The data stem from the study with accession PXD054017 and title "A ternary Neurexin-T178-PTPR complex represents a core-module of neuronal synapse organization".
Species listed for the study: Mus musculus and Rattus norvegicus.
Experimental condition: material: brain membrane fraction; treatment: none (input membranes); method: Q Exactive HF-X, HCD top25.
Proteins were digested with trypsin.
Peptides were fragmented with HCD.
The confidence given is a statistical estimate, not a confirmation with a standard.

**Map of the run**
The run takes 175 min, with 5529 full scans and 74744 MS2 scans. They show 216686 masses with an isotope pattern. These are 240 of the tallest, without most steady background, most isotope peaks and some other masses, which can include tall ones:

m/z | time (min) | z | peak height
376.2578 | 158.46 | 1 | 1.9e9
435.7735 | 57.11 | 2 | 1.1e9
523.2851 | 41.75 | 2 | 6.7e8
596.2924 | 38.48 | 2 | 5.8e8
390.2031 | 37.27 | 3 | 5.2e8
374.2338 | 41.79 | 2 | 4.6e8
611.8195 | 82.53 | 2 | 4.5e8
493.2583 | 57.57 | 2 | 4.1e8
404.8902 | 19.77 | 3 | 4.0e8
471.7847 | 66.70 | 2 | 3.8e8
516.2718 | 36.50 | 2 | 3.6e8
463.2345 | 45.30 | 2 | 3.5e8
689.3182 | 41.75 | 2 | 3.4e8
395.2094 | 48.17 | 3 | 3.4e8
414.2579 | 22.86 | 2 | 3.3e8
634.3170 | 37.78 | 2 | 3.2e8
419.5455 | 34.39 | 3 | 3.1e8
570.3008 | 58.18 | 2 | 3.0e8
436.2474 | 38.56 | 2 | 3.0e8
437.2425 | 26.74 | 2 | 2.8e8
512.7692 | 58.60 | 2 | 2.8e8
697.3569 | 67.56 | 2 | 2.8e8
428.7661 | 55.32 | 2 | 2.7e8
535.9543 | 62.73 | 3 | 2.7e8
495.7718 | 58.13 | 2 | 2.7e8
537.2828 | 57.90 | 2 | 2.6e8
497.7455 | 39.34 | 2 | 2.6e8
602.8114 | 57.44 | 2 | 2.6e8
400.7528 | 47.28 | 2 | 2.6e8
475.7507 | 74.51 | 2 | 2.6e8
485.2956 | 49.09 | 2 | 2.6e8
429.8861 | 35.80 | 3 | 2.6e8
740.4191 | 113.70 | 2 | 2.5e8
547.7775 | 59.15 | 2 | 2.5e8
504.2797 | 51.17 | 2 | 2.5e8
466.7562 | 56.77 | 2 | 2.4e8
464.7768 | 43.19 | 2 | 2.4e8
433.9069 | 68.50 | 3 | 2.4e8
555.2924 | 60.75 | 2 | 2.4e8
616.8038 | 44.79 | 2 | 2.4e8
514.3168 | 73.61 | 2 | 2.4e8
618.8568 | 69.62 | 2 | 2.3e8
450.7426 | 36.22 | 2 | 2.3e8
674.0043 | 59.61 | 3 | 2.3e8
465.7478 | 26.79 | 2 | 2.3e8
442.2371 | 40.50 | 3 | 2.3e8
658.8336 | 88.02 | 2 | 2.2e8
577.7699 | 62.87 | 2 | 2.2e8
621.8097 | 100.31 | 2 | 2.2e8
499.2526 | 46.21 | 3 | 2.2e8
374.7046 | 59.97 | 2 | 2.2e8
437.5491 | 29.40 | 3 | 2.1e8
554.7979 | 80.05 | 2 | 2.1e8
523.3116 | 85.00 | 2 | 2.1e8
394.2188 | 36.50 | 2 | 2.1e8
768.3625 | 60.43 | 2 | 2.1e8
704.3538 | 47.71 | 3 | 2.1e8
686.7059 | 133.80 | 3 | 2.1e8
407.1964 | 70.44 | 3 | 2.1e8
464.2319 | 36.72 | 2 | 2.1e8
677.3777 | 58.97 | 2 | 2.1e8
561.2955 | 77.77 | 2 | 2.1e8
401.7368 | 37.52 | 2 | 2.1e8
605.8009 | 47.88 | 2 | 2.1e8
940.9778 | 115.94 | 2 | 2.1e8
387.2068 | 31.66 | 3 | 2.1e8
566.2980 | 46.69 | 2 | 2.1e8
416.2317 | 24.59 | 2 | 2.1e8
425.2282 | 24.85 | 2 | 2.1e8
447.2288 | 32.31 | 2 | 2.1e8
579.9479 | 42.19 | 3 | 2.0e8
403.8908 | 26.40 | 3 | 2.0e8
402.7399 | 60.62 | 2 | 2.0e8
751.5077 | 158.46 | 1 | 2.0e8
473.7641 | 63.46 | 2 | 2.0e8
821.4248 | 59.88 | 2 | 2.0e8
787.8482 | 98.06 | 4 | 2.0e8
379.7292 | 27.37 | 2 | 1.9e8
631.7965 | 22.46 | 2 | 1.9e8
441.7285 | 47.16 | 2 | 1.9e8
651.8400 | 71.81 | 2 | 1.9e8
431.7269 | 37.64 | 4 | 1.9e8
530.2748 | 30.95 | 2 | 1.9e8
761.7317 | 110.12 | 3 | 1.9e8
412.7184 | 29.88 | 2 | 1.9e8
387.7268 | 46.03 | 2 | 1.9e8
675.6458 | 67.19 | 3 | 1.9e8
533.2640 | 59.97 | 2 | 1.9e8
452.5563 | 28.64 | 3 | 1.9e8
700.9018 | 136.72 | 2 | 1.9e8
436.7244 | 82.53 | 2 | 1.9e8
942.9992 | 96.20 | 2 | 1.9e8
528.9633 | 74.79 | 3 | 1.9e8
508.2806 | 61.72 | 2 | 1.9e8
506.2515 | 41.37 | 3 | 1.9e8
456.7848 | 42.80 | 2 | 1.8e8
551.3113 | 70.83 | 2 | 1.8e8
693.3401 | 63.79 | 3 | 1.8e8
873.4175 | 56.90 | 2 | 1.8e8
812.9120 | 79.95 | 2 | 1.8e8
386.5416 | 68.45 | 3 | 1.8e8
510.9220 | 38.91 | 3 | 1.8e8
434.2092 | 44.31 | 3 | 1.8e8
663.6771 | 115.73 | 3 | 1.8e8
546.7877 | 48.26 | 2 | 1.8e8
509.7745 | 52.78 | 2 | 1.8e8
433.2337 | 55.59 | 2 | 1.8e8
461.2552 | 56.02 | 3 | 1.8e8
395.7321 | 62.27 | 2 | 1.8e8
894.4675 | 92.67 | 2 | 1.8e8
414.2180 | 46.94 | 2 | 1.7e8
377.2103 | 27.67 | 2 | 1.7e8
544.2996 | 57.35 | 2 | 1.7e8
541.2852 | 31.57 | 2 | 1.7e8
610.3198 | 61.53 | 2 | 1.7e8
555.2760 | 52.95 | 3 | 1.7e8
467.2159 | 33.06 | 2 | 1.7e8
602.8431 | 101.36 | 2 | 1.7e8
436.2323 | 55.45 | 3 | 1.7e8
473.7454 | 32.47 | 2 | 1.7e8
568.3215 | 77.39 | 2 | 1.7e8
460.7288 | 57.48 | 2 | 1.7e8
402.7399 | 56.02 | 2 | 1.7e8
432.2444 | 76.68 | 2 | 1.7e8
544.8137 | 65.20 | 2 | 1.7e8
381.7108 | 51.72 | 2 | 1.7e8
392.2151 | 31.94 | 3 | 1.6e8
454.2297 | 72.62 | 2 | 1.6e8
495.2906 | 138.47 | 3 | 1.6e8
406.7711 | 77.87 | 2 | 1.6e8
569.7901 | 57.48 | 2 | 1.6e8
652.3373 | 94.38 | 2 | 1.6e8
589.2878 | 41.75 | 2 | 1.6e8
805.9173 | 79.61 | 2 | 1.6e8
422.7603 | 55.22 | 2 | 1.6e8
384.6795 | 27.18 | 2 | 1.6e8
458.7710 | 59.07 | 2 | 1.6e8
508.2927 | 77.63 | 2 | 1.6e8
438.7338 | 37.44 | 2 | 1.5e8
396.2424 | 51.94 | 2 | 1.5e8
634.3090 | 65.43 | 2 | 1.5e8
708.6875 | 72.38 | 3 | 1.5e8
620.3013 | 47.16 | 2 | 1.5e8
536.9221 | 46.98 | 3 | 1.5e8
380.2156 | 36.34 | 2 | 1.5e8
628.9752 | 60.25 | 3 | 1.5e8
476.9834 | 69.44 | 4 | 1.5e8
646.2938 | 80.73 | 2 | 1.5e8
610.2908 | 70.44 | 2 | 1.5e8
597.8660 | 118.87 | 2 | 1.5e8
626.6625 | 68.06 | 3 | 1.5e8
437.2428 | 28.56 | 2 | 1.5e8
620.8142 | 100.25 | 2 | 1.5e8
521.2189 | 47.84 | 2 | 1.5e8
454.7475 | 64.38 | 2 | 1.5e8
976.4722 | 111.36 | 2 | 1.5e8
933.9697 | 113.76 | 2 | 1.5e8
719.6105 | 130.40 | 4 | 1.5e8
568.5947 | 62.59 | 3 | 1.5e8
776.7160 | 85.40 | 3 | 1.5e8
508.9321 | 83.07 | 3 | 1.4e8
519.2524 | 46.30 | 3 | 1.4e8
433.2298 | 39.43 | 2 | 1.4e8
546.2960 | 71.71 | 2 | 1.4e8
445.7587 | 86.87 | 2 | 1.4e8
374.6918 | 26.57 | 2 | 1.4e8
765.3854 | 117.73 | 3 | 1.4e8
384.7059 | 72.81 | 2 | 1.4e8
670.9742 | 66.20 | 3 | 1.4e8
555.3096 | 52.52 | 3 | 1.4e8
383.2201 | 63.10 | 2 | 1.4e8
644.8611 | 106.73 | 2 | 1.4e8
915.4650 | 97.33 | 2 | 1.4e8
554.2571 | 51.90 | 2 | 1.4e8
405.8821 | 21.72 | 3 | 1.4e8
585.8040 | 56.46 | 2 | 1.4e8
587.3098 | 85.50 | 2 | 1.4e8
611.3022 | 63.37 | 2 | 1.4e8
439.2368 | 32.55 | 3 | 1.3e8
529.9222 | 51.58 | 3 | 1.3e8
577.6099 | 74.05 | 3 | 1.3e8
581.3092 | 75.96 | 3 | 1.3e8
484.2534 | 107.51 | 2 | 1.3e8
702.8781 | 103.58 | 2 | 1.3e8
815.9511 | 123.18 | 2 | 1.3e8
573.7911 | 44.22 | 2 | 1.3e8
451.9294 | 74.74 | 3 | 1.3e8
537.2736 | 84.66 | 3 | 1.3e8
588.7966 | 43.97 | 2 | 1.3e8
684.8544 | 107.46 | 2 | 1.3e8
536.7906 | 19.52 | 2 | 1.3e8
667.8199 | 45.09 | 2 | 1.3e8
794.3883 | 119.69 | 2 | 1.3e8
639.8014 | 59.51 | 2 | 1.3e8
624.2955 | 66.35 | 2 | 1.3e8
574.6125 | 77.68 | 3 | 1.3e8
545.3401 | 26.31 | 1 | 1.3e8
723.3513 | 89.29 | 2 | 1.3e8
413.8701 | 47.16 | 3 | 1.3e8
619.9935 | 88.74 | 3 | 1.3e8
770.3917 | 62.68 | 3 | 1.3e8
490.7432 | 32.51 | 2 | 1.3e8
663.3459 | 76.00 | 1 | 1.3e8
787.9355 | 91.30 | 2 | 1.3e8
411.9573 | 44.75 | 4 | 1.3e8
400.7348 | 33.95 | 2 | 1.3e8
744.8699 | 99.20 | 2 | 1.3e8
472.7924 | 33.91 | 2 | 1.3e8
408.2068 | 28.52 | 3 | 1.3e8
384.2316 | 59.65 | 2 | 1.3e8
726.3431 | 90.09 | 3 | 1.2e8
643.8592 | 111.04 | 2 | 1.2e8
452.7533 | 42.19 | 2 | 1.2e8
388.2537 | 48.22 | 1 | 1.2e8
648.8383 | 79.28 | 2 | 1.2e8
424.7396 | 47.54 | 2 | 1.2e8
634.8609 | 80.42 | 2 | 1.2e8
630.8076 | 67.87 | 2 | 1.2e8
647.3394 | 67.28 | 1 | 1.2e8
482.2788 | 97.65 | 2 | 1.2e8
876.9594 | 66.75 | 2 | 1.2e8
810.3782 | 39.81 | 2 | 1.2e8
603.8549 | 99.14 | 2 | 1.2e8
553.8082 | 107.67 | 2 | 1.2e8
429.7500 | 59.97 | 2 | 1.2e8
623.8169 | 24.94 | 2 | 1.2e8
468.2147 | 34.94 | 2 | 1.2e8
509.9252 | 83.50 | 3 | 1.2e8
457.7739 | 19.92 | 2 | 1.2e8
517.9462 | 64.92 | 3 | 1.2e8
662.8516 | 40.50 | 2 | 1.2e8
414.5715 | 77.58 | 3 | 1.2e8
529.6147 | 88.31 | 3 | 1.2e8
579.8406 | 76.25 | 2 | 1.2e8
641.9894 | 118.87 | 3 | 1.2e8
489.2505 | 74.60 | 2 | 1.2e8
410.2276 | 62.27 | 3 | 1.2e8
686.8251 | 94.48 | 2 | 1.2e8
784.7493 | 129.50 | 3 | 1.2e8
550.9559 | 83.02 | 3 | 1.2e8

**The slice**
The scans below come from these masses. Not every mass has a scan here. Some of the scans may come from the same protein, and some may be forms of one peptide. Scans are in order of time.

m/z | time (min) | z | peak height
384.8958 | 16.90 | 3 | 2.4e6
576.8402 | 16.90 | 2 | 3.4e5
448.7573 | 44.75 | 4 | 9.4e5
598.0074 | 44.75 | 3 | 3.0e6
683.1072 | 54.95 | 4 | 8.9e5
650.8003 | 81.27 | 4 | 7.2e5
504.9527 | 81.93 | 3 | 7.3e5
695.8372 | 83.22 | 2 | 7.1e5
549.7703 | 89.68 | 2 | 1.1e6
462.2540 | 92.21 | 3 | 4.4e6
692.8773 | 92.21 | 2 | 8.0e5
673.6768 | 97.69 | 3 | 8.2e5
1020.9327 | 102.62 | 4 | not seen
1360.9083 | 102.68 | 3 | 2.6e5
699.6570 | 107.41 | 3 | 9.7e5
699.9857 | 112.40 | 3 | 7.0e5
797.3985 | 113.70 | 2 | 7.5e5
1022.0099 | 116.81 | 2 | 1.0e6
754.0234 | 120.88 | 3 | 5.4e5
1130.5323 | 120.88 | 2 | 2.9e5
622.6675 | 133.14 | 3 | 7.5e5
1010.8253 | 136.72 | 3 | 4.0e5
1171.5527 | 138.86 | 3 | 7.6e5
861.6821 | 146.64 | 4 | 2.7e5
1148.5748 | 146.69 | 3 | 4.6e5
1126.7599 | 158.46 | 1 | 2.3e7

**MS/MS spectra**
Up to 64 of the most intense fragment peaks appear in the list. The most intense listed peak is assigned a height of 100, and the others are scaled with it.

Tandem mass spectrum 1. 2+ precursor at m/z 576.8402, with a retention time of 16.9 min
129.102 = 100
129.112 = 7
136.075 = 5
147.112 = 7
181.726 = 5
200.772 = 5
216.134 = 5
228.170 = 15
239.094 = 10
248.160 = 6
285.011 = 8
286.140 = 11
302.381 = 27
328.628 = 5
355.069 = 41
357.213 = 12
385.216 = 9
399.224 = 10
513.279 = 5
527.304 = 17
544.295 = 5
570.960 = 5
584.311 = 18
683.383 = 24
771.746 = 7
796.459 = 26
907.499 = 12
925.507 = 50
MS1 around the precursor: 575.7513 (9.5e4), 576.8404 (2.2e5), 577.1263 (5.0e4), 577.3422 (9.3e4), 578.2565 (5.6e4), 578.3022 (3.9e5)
Assignments:
mz,ion
129.10,y1-H2O
925.51,y8
796.46,y7
683.38,y6
584.31,y5
527.30,y9^2
228.17,b2
907.50,y8-H2O
357.21,b3
385.22,y3
147.11,y1
248.16,y2
513.28,y4
Rank 1: VKEIVAQHTK (very high)
Source protein: 1-phosphatidylinositol 4,5-bisphosphate phosphodiesterase (Plcb4, Q91UZ1)

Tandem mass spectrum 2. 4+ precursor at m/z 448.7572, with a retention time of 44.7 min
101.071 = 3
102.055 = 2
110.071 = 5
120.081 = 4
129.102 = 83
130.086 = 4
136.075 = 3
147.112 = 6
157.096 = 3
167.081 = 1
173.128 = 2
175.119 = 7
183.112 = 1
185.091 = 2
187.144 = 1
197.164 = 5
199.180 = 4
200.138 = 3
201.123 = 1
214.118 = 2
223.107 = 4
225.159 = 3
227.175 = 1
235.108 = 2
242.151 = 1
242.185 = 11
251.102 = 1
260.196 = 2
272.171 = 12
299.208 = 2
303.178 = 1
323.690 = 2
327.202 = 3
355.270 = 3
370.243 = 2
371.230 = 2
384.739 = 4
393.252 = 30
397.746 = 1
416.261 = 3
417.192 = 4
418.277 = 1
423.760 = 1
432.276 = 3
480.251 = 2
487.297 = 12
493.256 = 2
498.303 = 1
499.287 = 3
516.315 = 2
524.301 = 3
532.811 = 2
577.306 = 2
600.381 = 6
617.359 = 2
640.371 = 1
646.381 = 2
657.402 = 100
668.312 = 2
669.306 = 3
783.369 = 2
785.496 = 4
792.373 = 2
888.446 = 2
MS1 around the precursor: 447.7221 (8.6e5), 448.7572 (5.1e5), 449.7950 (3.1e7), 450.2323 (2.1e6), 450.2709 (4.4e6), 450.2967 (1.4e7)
Assignments:
mz,ion
129.10,y1-H2O
242.19,b2
147.11,y1
110.07,imm. H
130.09,y1-NH3
499.29,y4-NH3
355.27,b3
101.07,imm. Q
524.30,b9^2
225.16,b2-NH3
617.36,y5
260.20,y2
516.32,y4
370.24,y3-H2O
371.23,y3-NH3
102.06,imm. E
498.30,y4-H2O
Rank 1: KLLINAHEQQTQQLK (high)
Source protein: 1-phosphatidylinositol 4,5-bisphosphate phosphodiesterase (Plcb4, Q91UZ1)

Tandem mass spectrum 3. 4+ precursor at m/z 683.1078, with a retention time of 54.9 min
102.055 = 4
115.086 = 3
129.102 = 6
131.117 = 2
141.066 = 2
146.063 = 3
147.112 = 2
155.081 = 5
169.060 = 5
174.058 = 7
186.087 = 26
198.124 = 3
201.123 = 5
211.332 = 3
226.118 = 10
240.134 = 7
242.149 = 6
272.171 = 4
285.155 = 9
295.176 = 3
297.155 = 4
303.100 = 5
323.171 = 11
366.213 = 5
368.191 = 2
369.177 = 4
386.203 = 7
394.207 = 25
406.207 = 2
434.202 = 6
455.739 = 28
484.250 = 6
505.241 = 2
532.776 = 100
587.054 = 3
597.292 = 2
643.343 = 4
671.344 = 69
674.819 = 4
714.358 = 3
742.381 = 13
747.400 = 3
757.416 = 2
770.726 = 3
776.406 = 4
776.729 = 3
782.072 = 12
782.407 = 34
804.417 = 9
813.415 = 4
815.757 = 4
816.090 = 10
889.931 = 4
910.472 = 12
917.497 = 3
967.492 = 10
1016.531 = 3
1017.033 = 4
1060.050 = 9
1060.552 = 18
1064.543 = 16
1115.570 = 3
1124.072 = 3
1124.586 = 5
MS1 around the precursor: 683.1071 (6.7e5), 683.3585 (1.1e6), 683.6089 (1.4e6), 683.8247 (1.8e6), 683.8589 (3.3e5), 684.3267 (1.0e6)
Assignments:
mz,ion
186.09,b2
1060.55,y21^2+i
782.07,y23^3
910.47,parent^3
816.09,y24^3+i
804.42,y8
285.16,b3
1060.05,y21^2
386.20,b4
129.10,y1-H2O
242.15,int. ALG
169.06,b2-NH3
1124.59,y22^2+i
643.34,y6-NH3
102.06,imm. E
1017.03,y20^2+i
815.76,y24^3
369.18,b4-NH3
917.50,y9
747.40,y7
1124.07,y22^2
1016.53,y20^2
1115.57,y22-NH3^2
368.19,b4-H2O
147.11,y1
Rank 1: ANVTPQSSSELRPTTTAALGSGQEAKK (high)
Source protein: 1-phosphatidylinositol 4,5-bisphosphate phosphodiesterase (Plcb4, Q91UZ1)

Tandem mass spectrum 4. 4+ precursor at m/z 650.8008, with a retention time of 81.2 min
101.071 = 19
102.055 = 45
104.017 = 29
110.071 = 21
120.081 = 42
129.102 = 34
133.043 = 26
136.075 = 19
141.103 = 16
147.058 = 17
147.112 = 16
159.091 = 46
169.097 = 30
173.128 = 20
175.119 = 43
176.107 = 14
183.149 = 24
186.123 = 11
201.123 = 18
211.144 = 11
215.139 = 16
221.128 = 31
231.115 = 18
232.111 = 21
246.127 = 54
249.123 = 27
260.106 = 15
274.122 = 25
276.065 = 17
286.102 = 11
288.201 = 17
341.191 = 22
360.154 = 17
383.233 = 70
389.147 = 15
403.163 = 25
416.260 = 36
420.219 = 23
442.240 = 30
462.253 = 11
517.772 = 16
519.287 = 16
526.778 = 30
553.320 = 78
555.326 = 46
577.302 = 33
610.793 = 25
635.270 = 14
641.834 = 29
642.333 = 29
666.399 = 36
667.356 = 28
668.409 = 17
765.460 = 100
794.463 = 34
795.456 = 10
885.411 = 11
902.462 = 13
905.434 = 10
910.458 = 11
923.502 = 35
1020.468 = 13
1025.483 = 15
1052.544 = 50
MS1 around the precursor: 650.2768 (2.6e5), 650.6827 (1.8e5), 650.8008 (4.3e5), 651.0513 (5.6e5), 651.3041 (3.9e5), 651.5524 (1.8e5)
Assignments:
mz,ion
765.46,y7
383.23,y7^2
246.13,a2
555.33,y5
159.09,imm. W
102.06,imm. E
129.10,y1-H2O
442.24,y4
133.04,imm. C(cam)
403.16,b3
274.12,b2
341.19,y3
110.07,imm. H
101.07,imm. Q
147.06,a1
668.41,y6
147.11,y1
389.15,int. LDC[+57.0215]
186.12,y2-H2O
905.43,y16^2
Rank 1: C[+71.0371]VELDC[+57.0215]WDGKGEDQEPIITHGK (low)
Source protein: 1-phosphatidylinositol 4,5-bisphosphate phosphodiesterase (Plcb4, Q91UZ1), if the peptide is right

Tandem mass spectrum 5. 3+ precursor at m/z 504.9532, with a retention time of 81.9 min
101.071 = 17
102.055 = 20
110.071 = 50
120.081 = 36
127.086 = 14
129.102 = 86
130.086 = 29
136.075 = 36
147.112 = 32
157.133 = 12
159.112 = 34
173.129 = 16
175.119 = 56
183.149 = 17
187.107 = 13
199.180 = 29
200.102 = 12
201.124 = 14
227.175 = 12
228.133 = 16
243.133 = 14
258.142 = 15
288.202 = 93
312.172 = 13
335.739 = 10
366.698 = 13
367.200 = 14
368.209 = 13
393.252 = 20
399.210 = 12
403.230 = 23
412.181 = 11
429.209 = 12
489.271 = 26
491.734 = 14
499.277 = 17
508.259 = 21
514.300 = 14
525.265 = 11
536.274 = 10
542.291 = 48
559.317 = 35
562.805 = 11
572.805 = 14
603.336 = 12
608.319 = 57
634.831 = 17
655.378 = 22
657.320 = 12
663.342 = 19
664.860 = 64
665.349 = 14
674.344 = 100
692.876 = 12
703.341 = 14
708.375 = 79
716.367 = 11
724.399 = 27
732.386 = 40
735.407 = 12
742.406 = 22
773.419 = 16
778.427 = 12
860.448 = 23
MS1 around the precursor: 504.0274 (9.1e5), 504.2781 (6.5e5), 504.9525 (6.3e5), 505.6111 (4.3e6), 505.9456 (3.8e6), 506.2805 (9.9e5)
Assignments:
mz,ion
129.10,y1-H2O
110.07,imm. H
120.08,imm. F
147.11,y1
130.09,y1-NH3
489.27,b8^2
102.06,imm. E
499.28,parent-NH3^3
101.07,imm. Q
634.83,y10-NH3^2
258.14,y2-H2O
665.35,y5
368.21,b6^2
778.43,y6
735.41,b6
692.88,y11^2
562.81,b9^2
Rank 1: KVQLEHLEFLEK (very high)
Source protein: 1-phosphatidylinositol 4,5-bisphosphate phosphodiesterase (Plcb4, Q91UZ1)

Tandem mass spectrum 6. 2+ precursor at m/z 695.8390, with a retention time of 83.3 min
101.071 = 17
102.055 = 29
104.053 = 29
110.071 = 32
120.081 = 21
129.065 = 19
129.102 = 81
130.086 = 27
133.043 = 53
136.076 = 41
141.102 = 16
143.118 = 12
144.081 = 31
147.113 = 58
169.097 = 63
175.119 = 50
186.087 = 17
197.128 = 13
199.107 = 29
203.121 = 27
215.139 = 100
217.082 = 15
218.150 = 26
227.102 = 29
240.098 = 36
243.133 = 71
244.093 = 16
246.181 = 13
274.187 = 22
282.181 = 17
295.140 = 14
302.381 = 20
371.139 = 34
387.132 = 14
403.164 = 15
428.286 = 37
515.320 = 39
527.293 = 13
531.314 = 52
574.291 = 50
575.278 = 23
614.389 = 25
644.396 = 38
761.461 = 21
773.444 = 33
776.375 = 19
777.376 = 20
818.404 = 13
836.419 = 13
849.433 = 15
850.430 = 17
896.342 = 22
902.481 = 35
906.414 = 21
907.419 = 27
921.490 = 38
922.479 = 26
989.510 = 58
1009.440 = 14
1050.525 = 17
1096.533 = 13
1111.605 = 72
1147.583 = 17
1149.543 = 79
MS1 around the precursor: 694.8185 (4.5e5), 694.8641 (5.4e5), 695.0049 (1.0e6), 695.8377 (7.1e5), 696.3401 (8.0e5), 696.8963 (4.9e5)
Assignments:
mz,ion
129.10,y1-H2O
147.11,y1
133.04,imm. C(cam)
574.29,y10^2
515.32,y5
921.49,y8
428.29,y4
102.06,imm. E
130.09,y1-NH3
922.48,y8+i
218.15,y2
614.39,y6
761.46,y7
120.08,imm. F
1050.53,y9
1147.58,y10
244.09,b3
Rank 1: GDAPEC[+57.0215]FVSPLAK (very high)
Source protein: Monofunctional C1-tetrahydrofolate synthase, mitochondrial (Mthfd1l, Q3V3R1)

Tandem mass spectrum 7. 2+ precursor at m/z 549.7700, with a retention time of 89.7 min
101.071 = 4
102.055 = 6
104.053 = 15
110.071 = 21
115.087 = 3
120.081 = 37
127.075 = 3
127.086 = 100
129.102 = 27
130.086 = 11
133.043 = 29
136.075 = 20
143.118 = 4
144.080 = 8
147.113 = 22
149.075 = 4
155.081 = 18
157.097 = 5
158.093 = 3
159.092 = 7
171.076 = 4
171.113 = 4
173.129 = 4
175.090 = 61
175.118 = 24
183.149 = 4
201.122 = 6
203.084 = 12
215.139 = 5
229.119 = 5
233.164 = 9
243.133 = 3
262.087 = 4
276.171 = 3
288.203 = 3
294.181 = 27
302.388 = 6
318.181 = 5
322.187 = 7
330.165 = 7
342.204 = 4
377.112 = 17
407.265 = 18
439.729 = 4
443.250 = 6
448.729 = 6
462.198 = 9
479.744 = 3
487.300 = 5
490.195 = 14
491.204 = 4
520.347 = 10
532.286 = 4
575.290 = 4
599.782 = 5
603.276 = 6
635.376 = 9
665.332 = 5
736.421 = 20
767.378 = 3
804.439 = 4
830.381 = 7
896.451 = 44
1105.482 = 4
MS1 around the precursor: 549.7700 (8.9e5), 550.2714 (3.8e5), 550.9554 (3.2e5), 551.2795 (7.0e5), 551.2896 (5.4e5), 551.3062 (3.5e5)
Assignments:
mz,ion
175.09,a2
896.45,y7
120.08,imm. F
133.04,imm. C(cam)
294.18,y2
129.10,y1-H2O
147.11,y1
736.42,y6
407.27,y3
377.11,int. C[+57.0215]TD
104.05,imm. M
490.20,int. C[+57.0215]TDI
203.08,b2
130.09,y1-NH3
520.35,y4
635.38,y5
330.17,int. TDI
448.73,y7^2
443.25,int. TDIL
439.73,y7-H2O^2
491.20,int. C[+57.0215]TDI+i
342.20,int. DIL
276.17,y2-H2O
Rank 1: AMC[+57.0215]TDILFK (very high)
Source protein: 1-phosphatidylinositol 4,5-bisphosphate phosphodiesterase (Plcb4, Q91UZ1)

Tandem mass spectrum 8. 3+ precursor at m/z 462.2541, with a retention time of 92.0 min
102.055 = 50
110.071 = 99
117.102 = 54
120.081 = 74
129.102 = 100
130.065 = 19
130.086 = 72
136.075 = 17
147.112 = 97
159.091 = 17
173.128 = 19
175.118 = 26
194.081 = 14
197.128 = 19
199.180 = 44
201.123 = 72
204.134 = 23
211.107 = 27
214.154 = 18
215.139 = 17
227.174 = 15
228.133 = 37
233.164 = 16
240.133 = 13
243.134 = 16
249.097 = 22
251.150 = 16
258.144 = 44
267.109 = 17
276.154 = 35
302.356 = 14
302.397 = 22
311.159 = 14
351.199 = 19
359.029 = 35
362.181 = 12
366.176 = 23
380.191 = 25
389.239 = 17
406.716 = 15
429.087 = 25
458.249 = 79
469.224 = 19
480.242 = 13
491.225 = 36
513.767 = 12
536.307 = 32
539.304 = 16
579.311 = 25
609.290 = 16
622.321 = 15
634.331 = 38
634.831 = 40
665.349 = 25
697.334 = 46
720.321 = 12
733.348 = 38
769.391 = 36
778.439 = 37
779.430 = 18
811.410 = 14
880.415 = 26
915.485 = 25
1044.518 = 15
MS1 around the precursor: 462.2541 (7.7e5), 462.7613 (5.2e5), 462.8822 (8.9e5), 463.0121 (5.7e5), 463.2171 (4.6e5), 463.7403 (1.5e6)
Against scan 5, the neutral mass is about 128.10 Da lighter. Shared peaks include scan 5's y1, y5 and y6.
Assignments:
mz,ion
129.10,y1-H2O
110.07,imm. H
147.11,y1
458.25,y7^2
120.08,imm. F
130.09,y1-NH3
102.06,imm. E
258.14,y2-H2O
634.83,y10-NH3^2
634.33,y10-H2O^2
228.13,b2
778.44,y6
276.15,y2
536.31,y4
211.11,b2-NH3
665.35,y5
915.49,y7
380.19,int. LEH
579.31,y9^2
249.10,int. EH-H2O
779.43,y6+i
215.14,int. LE-CO
267.11,int. EH
389.24,y3
243.13,int. LE
251.15,int. HL
513.77,y8-H2O^2
362.18,int. LEH-H2O
Rank 1: VQLEHLEFLEK (very high)
Source protein: 1-phosphatidylinositol 4,5-bisphosphate phosphodiesterase (Plcb4, Q91UZ1)

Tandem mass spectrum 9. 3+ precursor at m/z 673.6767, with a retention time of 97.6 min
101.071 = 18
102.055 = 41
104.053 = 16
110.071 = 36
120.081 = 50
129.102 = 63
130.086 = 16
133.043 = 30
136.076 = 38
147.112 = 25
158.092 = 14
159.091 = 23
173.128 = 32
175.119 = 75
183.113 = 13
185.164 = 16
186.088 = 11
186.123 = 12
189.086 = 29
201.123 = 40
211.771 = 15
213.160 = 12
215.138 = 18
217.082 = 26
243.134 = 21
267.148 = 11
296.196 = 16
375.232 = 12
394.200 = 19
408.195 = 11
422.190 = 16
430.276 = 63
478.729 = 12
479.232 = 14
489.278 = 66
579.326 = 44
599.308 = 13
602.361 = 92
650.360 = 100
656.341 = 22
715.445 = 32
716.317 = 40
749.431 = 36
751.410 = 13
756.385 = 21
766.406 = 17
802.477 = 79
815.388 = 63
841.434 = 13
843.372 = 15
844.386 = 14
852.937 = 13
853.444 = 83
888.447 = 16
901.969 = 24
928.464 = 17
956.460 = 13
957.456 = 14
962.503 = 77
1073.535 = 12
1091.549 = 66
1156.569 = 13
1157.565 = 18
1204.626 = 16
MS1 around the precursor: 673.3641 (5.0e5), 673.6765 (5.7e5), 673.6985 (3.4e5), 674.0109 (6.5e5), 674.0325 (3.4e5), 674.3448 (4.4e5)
Assignments:
mz,ion
602.36,y5
802.48,y7
962.50,y8
175.12,y1
1091.55,y9
489.28,y4
815.39,b8
102.06,imm. E
716.32,b7
715.45,y6
133.04,imm. C(cam)
189.09,a2
217.08,b2
901.97,y16^2
101.07,imm. Q
928.46,b9
1204.63,y10
158.09,y1-NH3
375.23,y3
1073.54,y9-H2O
408.20,b8^2
Rank 1: SEGKEGQVLEC[+57.0215]SLINSIR (very high)
Source protein: 1-phosphatidylinositol 4,5-bisphosphate phosphodiesterase (Plcb4, Q91UZ1)
Likely co-fragmented peptide: LSLPPHEGPGGNLVAGALYR/3 at m/z 673.36, with b2 201.12, y5 579.33, y6 650.36, y7 749.43, b12 1156.57

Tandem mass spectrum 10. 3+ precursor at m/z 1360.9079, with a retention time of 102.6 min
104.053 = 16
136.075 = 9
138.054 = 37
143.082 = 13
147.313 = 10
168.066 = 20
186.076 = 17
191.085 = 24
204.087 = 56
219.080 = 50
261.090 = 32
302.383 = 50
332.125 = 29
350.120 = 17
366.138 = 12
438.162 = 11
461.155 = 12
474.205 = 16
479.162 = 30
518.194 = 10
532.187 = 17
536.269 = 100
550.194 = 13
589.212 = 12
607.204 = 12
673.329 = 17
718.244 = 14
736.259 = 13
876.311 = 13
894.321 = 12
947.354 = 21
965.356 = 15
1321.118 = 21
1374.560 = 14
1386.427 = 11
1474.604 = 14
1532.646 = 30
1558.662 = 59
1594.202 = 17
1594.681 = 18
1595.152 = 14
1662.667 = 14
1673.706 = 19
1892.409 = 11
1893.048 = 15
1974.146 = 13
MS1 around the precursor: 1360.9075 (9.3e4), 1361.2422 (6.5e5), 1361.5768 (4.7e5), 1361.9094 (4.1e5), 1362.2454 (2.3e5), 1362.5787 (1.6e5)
Assignments:
mz,ion
536.27,y4
1558.66,y27^2
219.08,b2
261.09,int. ME
479.16,b4
1532.65,y13
332.13,int. MEA
191.09,a2
947.35,b10-H2O
1594.68,y28^2+i
1594.20,y28^2
532.19,b5-H2O
350.12,b3
673.33,y5
104.05,imm. M
965.36,b10
1474.60,y25^2
1374.56,y11
718.24,b7-H2O
736.26,b7
550.19,b5
876.31,b9-H2O
143.08,int. AA
589.21,b6-H2O
607.20,b6
461.16,b4-H2O
894.32,b9
136.08,imm. Y
Rank 1: SMMEAGESAAPASILEDDNEEEIESADQEEEAHPEYK (high)
Source protein: 1-phosphatidylinositol 4,5-bisphosphate phosphodiesterase (Plcb4, Q91UZ1)

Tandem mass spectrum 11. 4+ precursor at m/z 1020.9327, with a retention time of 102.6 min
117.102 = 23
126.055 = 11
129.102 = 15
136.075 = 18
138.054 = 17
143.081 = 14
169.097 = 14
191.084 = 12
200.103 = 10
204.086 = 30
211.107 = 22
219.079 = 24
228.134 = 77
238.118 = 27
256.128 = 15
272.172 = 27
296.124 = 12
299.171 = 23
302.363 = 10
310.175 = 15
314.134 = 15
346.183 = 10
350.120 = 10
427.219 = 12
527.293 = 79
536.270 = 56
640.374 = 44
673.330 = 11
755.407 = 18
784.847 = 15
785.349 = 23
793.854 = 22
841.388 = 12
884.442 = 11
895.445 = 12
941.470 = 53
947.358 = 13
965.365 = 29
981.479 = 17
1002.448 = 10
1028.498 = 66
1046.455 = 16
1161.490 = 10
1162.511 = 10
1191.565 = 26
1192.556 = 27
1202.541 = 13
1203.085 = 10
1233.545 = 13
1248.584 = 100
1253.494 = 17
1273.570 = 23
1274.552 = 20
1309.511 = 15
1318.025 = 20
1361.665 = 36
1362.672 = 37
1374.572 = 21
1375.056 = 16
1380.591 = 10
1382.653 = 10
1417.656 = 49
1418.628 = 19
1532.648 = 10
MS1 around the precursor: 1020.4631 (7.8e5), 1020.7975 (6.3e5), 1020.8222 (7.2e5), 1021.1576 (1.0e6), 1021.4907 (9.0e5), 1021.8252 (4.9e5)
The same neutral mass as scan 10, in a different charge state and at about the same time. The peaks in common include scan 10's b2, b3, b10, y4, y5, y11 and y13.
Assignments:
mz,ion
536.27,y4
965.37,b10
238.12,int. PAS-H2O
219.08,b2
211.11,y3-H2O^2
1374.57,y11
1318.03,y22^2
136.08,imm. Y
1253.49,y21^2
129.10,y1-H2O
1309.51,y22-NH3^2
310.18,y2
256.13,int. PAS
947.36,b10-H2O
191.08,a2
673.33,y5
1532.65,y13
1002.45,y8
350.12,b3
Rank 1: SMMEAGESAAPASILEDDNEEEIESADQEEEAHPEYK (high)
Source protein: 1-phosphatidylinositol 4,5-bisphosphate phosphodiesterase (Plcb4, Q91UZ1)

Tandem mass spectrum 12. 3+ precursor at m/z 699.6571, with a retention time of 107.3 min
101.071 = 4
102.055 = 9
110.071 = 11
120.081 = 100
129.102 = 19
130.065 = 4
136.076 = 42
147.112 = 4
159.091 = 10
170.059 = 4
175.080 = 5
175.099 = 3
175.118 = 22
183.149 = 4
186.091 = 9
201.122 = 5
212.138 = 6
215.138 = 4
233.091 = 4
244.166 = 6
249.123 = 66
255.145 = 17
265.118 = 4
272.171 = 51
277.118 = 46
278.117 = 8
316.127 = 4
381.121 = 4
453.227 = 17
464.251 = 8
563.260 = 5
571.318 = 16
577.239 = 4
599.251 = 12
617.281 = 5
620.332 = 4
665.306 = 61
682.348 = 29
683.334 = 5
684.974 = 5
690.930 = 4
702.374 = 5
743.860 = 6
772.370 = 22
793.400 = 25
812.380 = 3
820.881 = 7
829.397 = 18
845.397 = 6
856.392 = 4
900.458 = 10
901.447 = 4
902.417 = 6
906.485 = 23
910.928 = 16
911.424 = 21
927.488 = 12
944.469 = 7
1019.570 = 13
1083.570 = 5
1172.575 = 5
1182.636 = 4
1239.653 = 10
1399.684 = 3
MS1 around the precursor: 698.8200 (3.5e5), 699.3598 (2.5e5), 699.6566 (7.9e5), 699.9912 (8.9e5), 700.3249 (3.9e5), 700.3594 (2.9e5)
Assignments:
mz,ion
120.08,imm. F
249.12,a2
665.31,y5
277.12,b2
136.08,imm. Y
793.40,y6
906.49,y7
175.12,y1
772.37,y13^2
911.42,y15^2+i
829.40,y14^2
453.23,y3
910.93,y15^2
1019.57,y8
1239.65,y10
102.06,imm. E
278.12,int. YN
820.88,y14-NH3^2
743.86,y12^2
902.42,y15-NH3^2
1182.64,y9
381.12,int. C[+57.0215]GY
620.33,y10^2
1399.68,y11
Rank 1: FEYNGSC[+57.0215]GYLLKPDFMR (very high)
Source protein: 1-phosphatidylinositol 4,5-bisphosphate phosphodiesterase (Plcb4, Q91UZ1)

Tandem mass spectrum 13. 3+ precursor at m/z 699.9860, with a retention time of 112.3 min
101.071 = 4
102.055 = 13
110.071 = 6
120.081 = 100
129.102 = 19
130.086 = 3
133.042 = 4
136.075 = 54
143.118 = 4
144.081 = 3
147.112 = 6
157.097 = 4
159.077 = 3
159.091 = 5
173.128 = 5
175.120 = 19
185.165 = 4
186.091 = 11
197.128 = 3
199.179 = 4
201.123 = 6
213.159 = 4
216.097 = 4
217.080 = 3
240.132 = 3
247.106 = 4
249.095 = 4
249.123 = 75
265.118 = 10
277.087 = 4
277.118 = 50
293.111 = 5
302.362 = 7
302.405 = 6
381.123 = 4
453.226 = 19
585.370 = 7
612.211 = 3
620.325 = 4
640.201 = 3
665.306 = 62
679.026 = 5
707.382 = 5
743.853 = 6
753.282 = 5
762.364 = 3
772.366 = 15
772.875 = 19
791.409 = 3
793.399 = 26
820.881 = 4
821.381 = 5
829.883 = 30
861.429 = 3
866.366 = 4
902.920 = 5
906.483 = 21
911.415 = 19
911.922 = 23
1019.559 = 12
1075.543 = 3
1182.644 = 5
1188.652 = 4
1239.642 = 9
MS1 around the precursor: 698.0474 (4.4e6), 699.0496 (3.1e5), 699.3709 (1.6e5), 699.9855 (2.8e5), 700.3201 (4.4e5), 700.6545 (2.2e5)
Assignments:
mz,ion
120.08,imm. F
249.12,a2
665.31,y5
136.08,imm. Y
277.12,b2
829.88,y14^2
793.40,y6
911.92,y15^2+i
906.48,y7
772.88,y13^2+i
911.42,y15^2
175.12,y1
453.23,y3
772.37,y13^2
102.06,imm. E
1019.56,y8
265.12,int. EY-CO
1239.64,y10
743.85,y12^2
902.92,y15-NH3^2
293.11,int. EY
821.38,y14-NH3^2
1182.64,y9
381.12,int. C[+57.0215]GY
620.33,y10^2
820.88,y14-H2O^2
133.04,imm. C(cam)
612.21,b5
Rank 1: FEYN[+0.9840]GSC[+57.0215]GYLLKPDFMR (low)
Source protein: 1-phosphatidylinositol 4,5-bisphosphate phosphodiesterase (Plcb4, Q91UZ1), if the peptide is right

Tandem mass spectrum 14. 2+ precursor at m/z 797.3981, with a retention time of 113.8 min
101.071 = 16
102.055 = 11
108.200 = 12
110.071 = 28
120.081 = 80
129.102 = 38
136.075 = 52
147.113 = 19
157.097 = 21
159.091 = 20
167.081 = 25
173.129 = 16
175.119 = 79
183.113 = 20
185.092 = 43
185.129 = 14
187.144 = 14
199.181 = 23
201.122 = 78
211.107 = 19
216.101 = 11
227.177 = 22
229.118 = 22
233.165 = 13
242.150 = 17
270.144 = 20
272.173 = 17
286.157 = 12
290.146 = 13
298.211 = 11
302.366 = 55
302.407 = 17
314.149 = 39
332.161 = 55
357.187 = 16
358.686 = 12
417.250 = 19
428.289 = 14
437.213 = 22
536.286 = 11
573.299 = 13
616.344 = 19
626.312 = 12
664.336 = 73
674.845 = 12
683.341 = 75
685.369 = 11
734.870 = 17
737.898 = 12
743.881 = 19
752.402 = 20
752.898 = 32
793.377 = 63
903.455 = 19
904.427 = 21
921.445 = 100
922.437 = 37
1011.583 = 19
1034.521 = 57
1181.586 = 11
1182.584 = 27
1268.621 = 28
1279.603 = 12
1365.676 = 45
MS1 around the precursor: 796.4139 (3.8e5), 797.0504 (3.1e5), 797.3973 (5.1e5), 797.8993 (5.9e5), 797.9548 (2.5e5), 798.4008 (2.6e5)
Assignments:
mz,ion
921.45,y8
120.08,imm. F
175.12,y1
201.12,a2
683.34,y12^2
664.34,y6
793.38,y7
1034.52,y9
332.16,int. PSF
1365.68,y12
185.09,int. PS
314.15,int. PSF-H2O
922.44,y8+i
1268.62,y11
167.08,int. PS-H2O
229.12,b2
437.21,y3
904.43,y8-NH3
157.10,int. PS-CO
211.11,b2-H2O
242.15,int. LQ
101.07,imm. Q
573.30,int. PSFLQ
290.15,y2
626.31,y11-NH3^2
102.06,a1
1181.59,y10
536.29,y4
Rank 1: EVPSFLQEGAVFDR (very high)
Source protein: 1-phosphatidylinositol 4,5-bisphosphate phosphodiesterase (Plcb4, Q91UZ1)

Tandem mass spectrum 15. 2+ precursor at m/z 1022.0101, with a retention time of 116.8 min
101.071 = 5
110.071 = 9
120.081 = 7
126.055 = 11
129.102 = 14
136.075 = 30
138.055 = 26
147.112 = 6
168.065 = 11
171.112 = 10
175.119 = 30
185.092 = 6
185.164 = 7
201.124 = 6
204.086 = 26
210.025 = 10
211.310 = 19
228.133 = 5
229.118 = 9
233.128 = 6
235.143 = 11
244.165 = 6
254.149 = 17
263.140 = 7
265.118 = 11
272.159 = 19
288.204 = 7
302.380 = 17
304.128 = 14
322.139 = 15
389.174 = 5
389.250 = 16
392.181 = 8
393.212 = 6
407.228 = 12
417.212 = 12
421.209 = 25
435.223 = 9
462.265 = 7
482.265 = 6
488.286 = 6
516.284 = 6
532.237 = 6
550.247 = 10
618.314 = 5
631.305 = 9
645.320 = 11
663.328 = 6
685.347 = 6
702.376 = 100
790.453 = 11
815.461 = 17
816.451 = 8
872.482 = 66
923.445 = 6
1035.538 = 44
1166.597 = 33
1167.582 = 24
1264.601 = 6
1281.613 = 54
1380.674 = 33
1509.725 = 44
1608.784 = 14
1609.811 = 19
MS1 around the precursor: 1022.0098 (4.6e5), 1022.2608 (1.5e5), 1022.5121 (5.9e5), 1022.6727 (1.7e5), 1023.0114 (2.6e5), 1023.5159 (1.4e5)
Assignments:
mz,ion
702.38,y6
872.48,y8
1281.61,y11
1509.73,y13
1035.54,y9
1166.60,y10
1380.67,y12
136.08,imm. Y
175.12,y1
421.21,int. GTYV
1167.58,y10+i
272.16,b3
1609.81,y14+i
815.46,y7
254.15,b3-H2O
389.25,y3
322.14,int. GTY
304.13,int. GTY-H2O
1608.78,y14
417.21,b4-H2O
407.23,a4
265.12,int. TY
235.14,int. YV-CO
645.32,b6-H2O
171.11,b2
229.12,int. VE
435.22,b4
816.45,y7+i
392.18,int. YVE
288.20,y2
263.14,int. YV
685.35,y6-NH3
201.12,int. VE-CO
1264.60,y11-NH3
516.28,b5-H2O
663.33,b6
244.17,a3
Rank 1: IGTYVEVDMYGLPTDTIR (very high)
Source protein: 1-phosphatidylinositol 4,5-bisphosphate phosphodiesterase (Plcb4, Q91UZ1)

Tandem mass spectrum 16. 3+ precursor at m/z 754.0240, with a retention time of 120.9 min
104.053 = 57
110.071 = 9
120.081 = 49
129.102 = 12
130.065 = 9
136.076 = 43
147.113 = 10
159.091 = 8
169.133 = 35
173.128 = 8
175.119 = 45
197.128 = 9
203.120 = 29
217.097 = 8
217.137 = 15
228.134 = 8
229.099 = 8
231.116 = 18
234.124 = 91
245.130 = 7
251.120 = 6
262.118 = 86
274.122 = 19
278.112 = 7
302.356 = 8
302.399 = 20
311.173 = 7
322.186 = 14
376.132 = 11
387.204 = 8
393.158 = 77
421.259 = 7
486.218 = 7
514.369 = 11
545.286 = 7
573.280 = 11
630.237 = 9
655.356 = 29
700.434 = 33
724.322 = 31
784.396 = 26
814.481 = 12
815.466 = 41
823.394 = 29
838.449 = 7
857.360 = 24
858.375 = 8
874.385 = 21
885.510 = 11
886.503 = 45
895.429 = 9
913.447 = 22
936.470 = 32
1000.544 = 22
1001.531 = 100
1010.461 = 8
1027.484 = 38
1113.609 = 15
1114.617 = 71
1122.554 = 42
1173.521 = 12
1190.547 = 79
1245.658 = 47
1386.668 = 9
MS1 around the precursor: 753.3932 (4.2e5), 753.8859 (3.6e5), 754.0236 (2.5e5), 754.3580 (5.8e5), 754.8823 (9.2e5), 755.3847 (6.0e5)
Assignments:
mz,ion
1190.55,y9
104.05,imm. M
120.08,imm. F
175.12,y1
136.08,imm. Y
1027.48,y8
203.12,a2
655.36,y5
784.40,y6
857.36,b8-NH3
913.45,y7
874.39,b8
231.12,b2
322.19,y2
1173.52,y9-NH3
630.24,b6-NH3
1386.67,y11
895.43,y7-H2O
858.38,b8-NH3+i
1010.46,y8-NH3
421.26,y3
311.17,int. NPV
Rank 1: MVMNNGLNPVYNEESFVFR (very high)
Source protein: 1-phosphatidylinositol 4,5-bisphosphate phosphodiesterase (Plcb4, Q91UZ1)
Likely co-fragmented peptide: NFMLDANGELLIR/2 at m/z 753.39, with b2 262.12, b3 393.16, y4 514.37, y6 700.43, y7 814.48, y8 885.51, y9 1000.54

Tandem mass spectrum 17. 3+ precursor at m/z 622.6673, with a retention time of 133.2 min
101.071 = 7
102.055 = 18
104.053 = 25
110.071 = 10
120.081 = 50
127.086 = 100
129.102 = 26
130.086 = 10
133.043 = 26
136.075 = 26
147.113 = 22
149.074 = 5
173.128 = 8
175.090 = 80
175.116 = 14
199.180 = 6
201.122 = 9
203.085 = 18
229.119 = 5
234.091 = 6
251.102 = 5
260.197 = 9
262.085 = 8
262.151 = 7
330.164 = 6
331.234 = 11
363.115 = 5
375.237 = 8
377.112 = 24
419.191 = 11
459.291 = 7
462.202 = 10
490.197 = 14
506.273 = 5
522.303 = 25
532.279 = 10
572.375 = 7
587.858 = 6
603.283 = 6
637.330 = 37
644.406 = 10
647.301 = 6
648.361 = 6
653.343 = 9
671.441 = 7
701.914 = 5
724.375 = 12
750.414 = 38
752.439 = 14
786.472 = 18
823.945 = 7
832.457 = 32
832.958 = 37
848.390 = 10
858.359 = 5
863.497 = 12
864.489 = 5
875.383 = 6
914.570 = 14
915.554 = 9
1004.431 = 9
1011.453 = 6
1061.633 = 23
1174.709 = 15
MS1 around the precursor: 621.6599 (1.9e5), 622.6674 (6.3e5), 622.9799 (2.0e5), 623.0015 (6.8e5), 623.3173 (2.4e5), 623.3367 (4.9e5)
Compared with scan 7, the neutral mass is about 767.45 Da heavier. Recurring here: that scan's b2 and y1. Shifted by that mass, divided by the ion's charge: that scan's y2 to 1061.63 (y9 here), y3 to 1174.71 (y10 here), y7^2 to 832.46 (y14^2 here).
Assignments:
mz,ion
175.09,a2
120.08,imm. F
832.96,y14^2+i
832.46,y14^2
129.10,y1-H2O
133.04,imm. C(cam)
104.05,imm. M
377.11,int. C[+57.0215]TD
1061.63,y9
147.11,y1
203.09,b2
786.47,y7
1174.71,y10
752.44,y13^2
490.20,int. C[+57.0215]TDI
914.57,y8
331.23,y3
130.09,y1-NH3
644.41,y11^2
260.20,y2
201.12,int. DI-CO
262.09,int. C[+57.0215]T
823.95,y14-NH3^2
101.07,imm. Q
572.38,y5
671.44,y6
459.29,y4
234.09,int. C[+57.0215]T-CO
330.16,int. TDI
587.86,y10^2
701.91,y12^2
229.12,int. DI
363.12,b3
Rank 1: AMC[+57.0215]TDILFKDVIQAIK (very high)
Source protein: 1-phosphatidylinositol 4,5-bisphosphate phosphodiesterase (Plcb4, Q91UZ1)

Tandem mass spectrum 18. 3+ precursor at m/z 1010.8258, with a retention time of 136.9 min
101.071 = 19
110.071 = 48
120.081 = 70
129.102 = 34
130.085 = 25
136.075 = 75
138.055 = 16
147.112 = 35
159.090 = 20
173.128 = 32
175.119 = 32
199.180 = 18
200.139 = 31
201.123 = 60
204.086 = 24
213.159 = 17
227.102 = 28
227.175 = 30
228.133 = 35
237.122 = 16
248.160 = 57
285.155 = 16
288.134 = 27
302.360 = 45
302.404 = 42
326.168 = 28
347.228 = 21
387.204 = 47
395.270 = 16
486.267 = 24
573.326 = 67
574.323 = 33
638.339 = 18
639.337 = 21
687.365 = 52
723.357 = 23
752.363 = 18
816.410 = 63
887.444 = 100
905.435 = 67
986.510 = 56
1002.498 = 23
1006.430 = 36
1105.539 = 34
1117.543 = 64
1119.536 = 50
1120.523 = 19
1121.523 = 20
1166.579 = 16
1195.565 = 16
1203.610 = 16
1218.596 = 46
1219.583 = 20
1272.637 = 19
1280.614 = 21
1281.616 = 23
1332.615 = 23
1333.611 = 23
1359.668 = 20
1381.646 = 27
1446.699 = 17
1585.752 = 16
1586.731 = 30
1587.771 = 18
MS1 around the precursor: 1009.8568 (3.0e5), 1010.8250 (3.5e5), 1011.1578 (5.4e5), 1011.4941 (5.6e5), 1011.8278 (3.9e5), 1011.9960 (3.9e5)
Assignments:
mz,ion
887.44,y8
136.08,imm. Y
120.08,imm. F
573.33,y5
1117.54,y10
816.41,y7
201.12,int. VT
248.16,y2
986.51,y9
687.37,y6
387.20,b3
1006.43,b9
228.13,int. NI
147.11,y1
129.10,y1-H2O
574.32,y5+i
173.13,int. VT-CO
200.14,int. NI-CO
227.18,b2
1586.73,y14+i
227.10,int. PE
326.17,int. PEV
130.09,y1-NH3
486.27,b4
1333.61,b12+i
1332.62,b12
1281.62,y11+i
347.23,y3
1280.61,y11
199.18,a2
213.16,int. LV
1585.75,y14
285.16,int. NIG
Rank 1: ILC[+57.0215]VC[+57.0215]SGTDLVNIGFTYMVAENPEVTK (very high)
Source protein: 1-phosphatidylinositol 4,5-bisphosphate phosphodiesterase (Plcb4, Q91UZ1)

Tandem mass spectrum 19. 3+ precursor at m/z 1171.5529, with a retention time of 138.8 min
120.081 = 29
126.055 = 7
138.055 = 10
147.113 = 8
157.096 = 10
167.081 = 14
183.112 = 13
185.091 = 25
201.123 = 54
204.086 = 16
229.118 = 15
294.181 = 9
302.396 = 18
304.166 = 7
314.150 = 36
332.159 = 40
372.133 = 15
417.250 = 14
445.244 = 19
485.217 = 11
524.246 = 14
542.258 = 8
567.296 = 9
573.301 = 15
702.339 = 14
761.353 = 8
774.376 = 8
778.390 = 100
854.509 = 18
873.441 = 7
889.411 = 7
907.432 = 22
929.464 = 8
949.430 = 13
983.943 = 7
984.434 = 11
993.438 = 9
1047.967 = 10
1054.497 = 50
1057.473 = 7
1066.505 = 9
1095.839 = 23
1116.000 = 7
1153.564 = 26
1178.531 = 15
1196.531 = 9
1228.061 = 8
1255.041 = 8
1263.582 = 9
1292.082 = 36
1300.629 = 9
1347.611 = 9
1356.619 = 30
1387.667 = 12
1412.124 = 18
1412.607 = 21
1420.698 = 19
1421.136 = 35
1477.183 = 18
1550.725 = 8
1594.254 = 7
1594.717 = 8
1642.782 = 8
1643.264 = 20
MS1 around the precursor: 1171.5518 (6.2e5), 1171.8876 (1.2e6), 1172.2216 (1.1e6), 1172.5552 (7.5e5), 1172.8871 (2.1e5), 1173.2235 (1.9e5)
Assignments:
mz,ion
778.39,y6
201.12,a2
1054.50,y8
332.16,int. PSF
1292.08,y21^2
314.15,int. PSF-H2O
1356.62,y22^2
120.08,imm. F
1153.56,y9
185.09,int. PS
907.43,y7
1412.61,y23-NH3^2+i
1643.26,y27^2+i
445.24,int. PSFL
1477.18,y24^2
1412.12,y23-NH3^2
1178.53,y18^2
372.13,int. PNC[+57.0215]
229.12,b2
573.30,int. PSFLQ
167.08,int. PS-H2O
702.34,int. PSFLQE
1387.67,y11
485.22,int. PNC[+57.0215]L
157.10,int. PS-CO
294.18,y2
567.30,y4
1263.58,y20^2
1300.63,y10
1347.61,y22-H2O^2
1228.06,y19^2
761.35,y6-NH3
147.11,y1
1550.73,y25^2
542.26,b5-H2O
1642.78,y27^2
1594.25,y26^2
889.41,y7-H2O
Rank 1: EVPSFLQEGAVFDRYEEESFVFEPNC[+57.0215]LFK (very high)
Source protein: 1-phosphatidylinositol 4,5-bisphosphate phosphodiesterase (Plcb4, Q91UZ1)

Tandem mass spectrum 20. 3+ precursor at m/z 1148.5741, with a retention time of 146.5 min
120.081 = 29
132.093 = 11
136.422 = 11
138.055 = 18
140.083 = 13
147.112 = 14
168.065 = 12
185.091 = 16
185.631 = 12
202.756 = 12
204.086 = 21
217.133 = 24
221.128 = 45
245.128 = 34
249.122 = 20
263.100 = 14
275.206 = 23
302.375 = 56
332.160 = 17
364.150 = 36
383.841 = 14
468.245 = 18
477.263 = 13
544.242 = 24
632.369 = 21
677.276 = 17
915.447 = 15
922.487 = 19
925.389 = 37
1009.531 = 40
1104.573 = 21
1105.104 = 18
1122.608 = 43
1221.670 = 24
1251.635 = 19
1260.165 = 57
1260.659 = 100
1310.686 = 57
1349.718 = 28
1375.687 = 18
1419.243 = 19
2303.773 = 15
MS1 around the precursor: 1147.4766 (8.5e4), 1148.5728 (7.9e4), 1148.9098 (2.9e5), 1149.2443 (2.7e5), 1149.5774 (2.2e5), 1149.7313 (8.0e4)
Assignments:
mz,ion
1260.66,y24^2+i
1260.17,y24^2
1310.69,y25^2
221.13,a2
1122.61,y10
1009.53,y9
925.39,b8
364.15,b3
245.13,int. PF
120.08,imm. F
1349.72,y12
217.13,int. PF-CO
1221.67,y11
275.21,y2
1104.57,y21^2
249.12,b2
922.49,y8
1251.64,y24-NH3^2
468.25,int. PVDGV
332.16,int. PFS
677.28,b6-H2O
263.10,int. FD
147.11,y1
477.26,y4
Rank 1: TFDPFSETPVDGVIAATC[+57.0215]SVQVISGQFLSDKK (high)
Source protein: 1-phosphatidylinositol 4,5-bisphosphate phosphodiesterase (Plcb4, Q91UZ1)

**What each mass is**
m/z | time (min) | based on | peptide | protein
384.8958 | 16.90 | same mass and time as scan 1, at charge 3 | VKEIVAQHTK | Plcb4
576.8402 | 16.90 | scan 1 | VKEIVAQHTK | Plcb4
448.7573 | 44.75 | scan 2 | KLLINAHEQQTQQLK | Plcb4
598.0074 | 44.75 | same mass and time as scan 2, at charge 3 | KLLINAHEQQTQQLK | Plcb4
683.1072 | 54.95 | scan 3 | ANVTPQSSSELRPTTTAALGSGQEAKK | Plcb4
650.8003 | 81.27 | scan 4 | C[+71.0371]VELDC[+57.0215]WDGKGEDQEPIITHGK (only a guess) | Plcb4, if the peptide is right
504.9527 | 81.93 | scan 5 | KVQLEHLEFLEK | Plcb4
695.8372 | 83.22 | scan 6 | GDAPEC[+57.0215]FVSPLAK | Mthfd1l
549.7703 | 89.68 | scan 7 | AMC[+57.0215]TDILFK | Plcb4
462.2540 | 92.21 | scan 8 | VQLEHLEFLEK | Plcb4
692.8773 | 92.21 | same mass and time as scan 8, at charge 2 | VQLEHLEFLEK | Plcb4
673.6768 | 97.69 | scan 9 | SEGKEGQVLEC[+57.0215]SLINSIR | Plcb4
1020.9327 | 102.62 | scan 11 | SMMEAGESAAPASILEDDNEEEIESADQEEEAHPEYK | Plcb4
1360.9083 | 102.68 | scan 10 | SMMEAGESAAPASILEDDNEEEIESADQEEEAHPEYK | Plcb4
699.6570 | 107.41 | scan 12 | FEYNGSC[+57.0215]GYLLKPDFMR | Plcb4
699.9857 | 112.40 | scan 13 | FEYN[+0.9840]GSC[+57.0215]GYLLKPDFMR (only a guess) | Plcb4, if the peptide is right
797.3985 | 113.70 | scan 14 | EVPSFLQEGAVFDR | Plcb4
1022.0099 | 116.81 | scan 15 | IGTYVEVDMYGLPTDTIR | Plcb4
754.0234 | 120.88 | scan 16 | MVMNNGLNPVYNEESFVFR | Plcb4
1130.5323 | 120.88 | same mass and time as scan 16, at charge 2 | MVMNNGLNPVYNEESFVFR | Plcb4
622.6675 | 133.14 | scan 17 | AMC[+57.0215]TDILFKDVIQAIK | Plcb4
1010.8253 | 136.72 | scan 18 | ILC[+57.0215]VC[+57.0215]SGTDLVNIGFTYMVAENPEVTK | Plcb4
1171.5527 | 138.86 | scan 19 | EVPSFLQEGAVFDRYEEESFVFEPNC[+57.0215]LFK | Plcb4
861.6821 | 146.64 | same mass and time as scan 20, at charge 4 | TFDPFSETPVDGVIAATC[+57.0215]SVQVISGQFLSDKK | Plcb4
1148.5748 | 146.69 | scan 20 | TFDPFSETPVDGVIAATC[+57.0215]SVQVISGQFLSDKK | Plcb4
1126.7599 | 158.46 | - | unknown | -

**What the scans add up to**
- Scans 1, 2, 3, 5, 7, 8, 9, 10, 11, 12, 14, 15, 16, 17, 18, 19 and 20: 16 peptides of 1-phosphatidylinositol 4,5-bisphosphate phosphodiesterase (Plcb4, Q91UZ1). These scans cover residues 12-40, 52-69, 97-123, 378-393, 479-515, 665-681, 686-735, 742-760, 883-909, 1013-1022, 1052-1066 and 1138-1149 of its 1175 residues. Scans 4 and 13 may belong here too.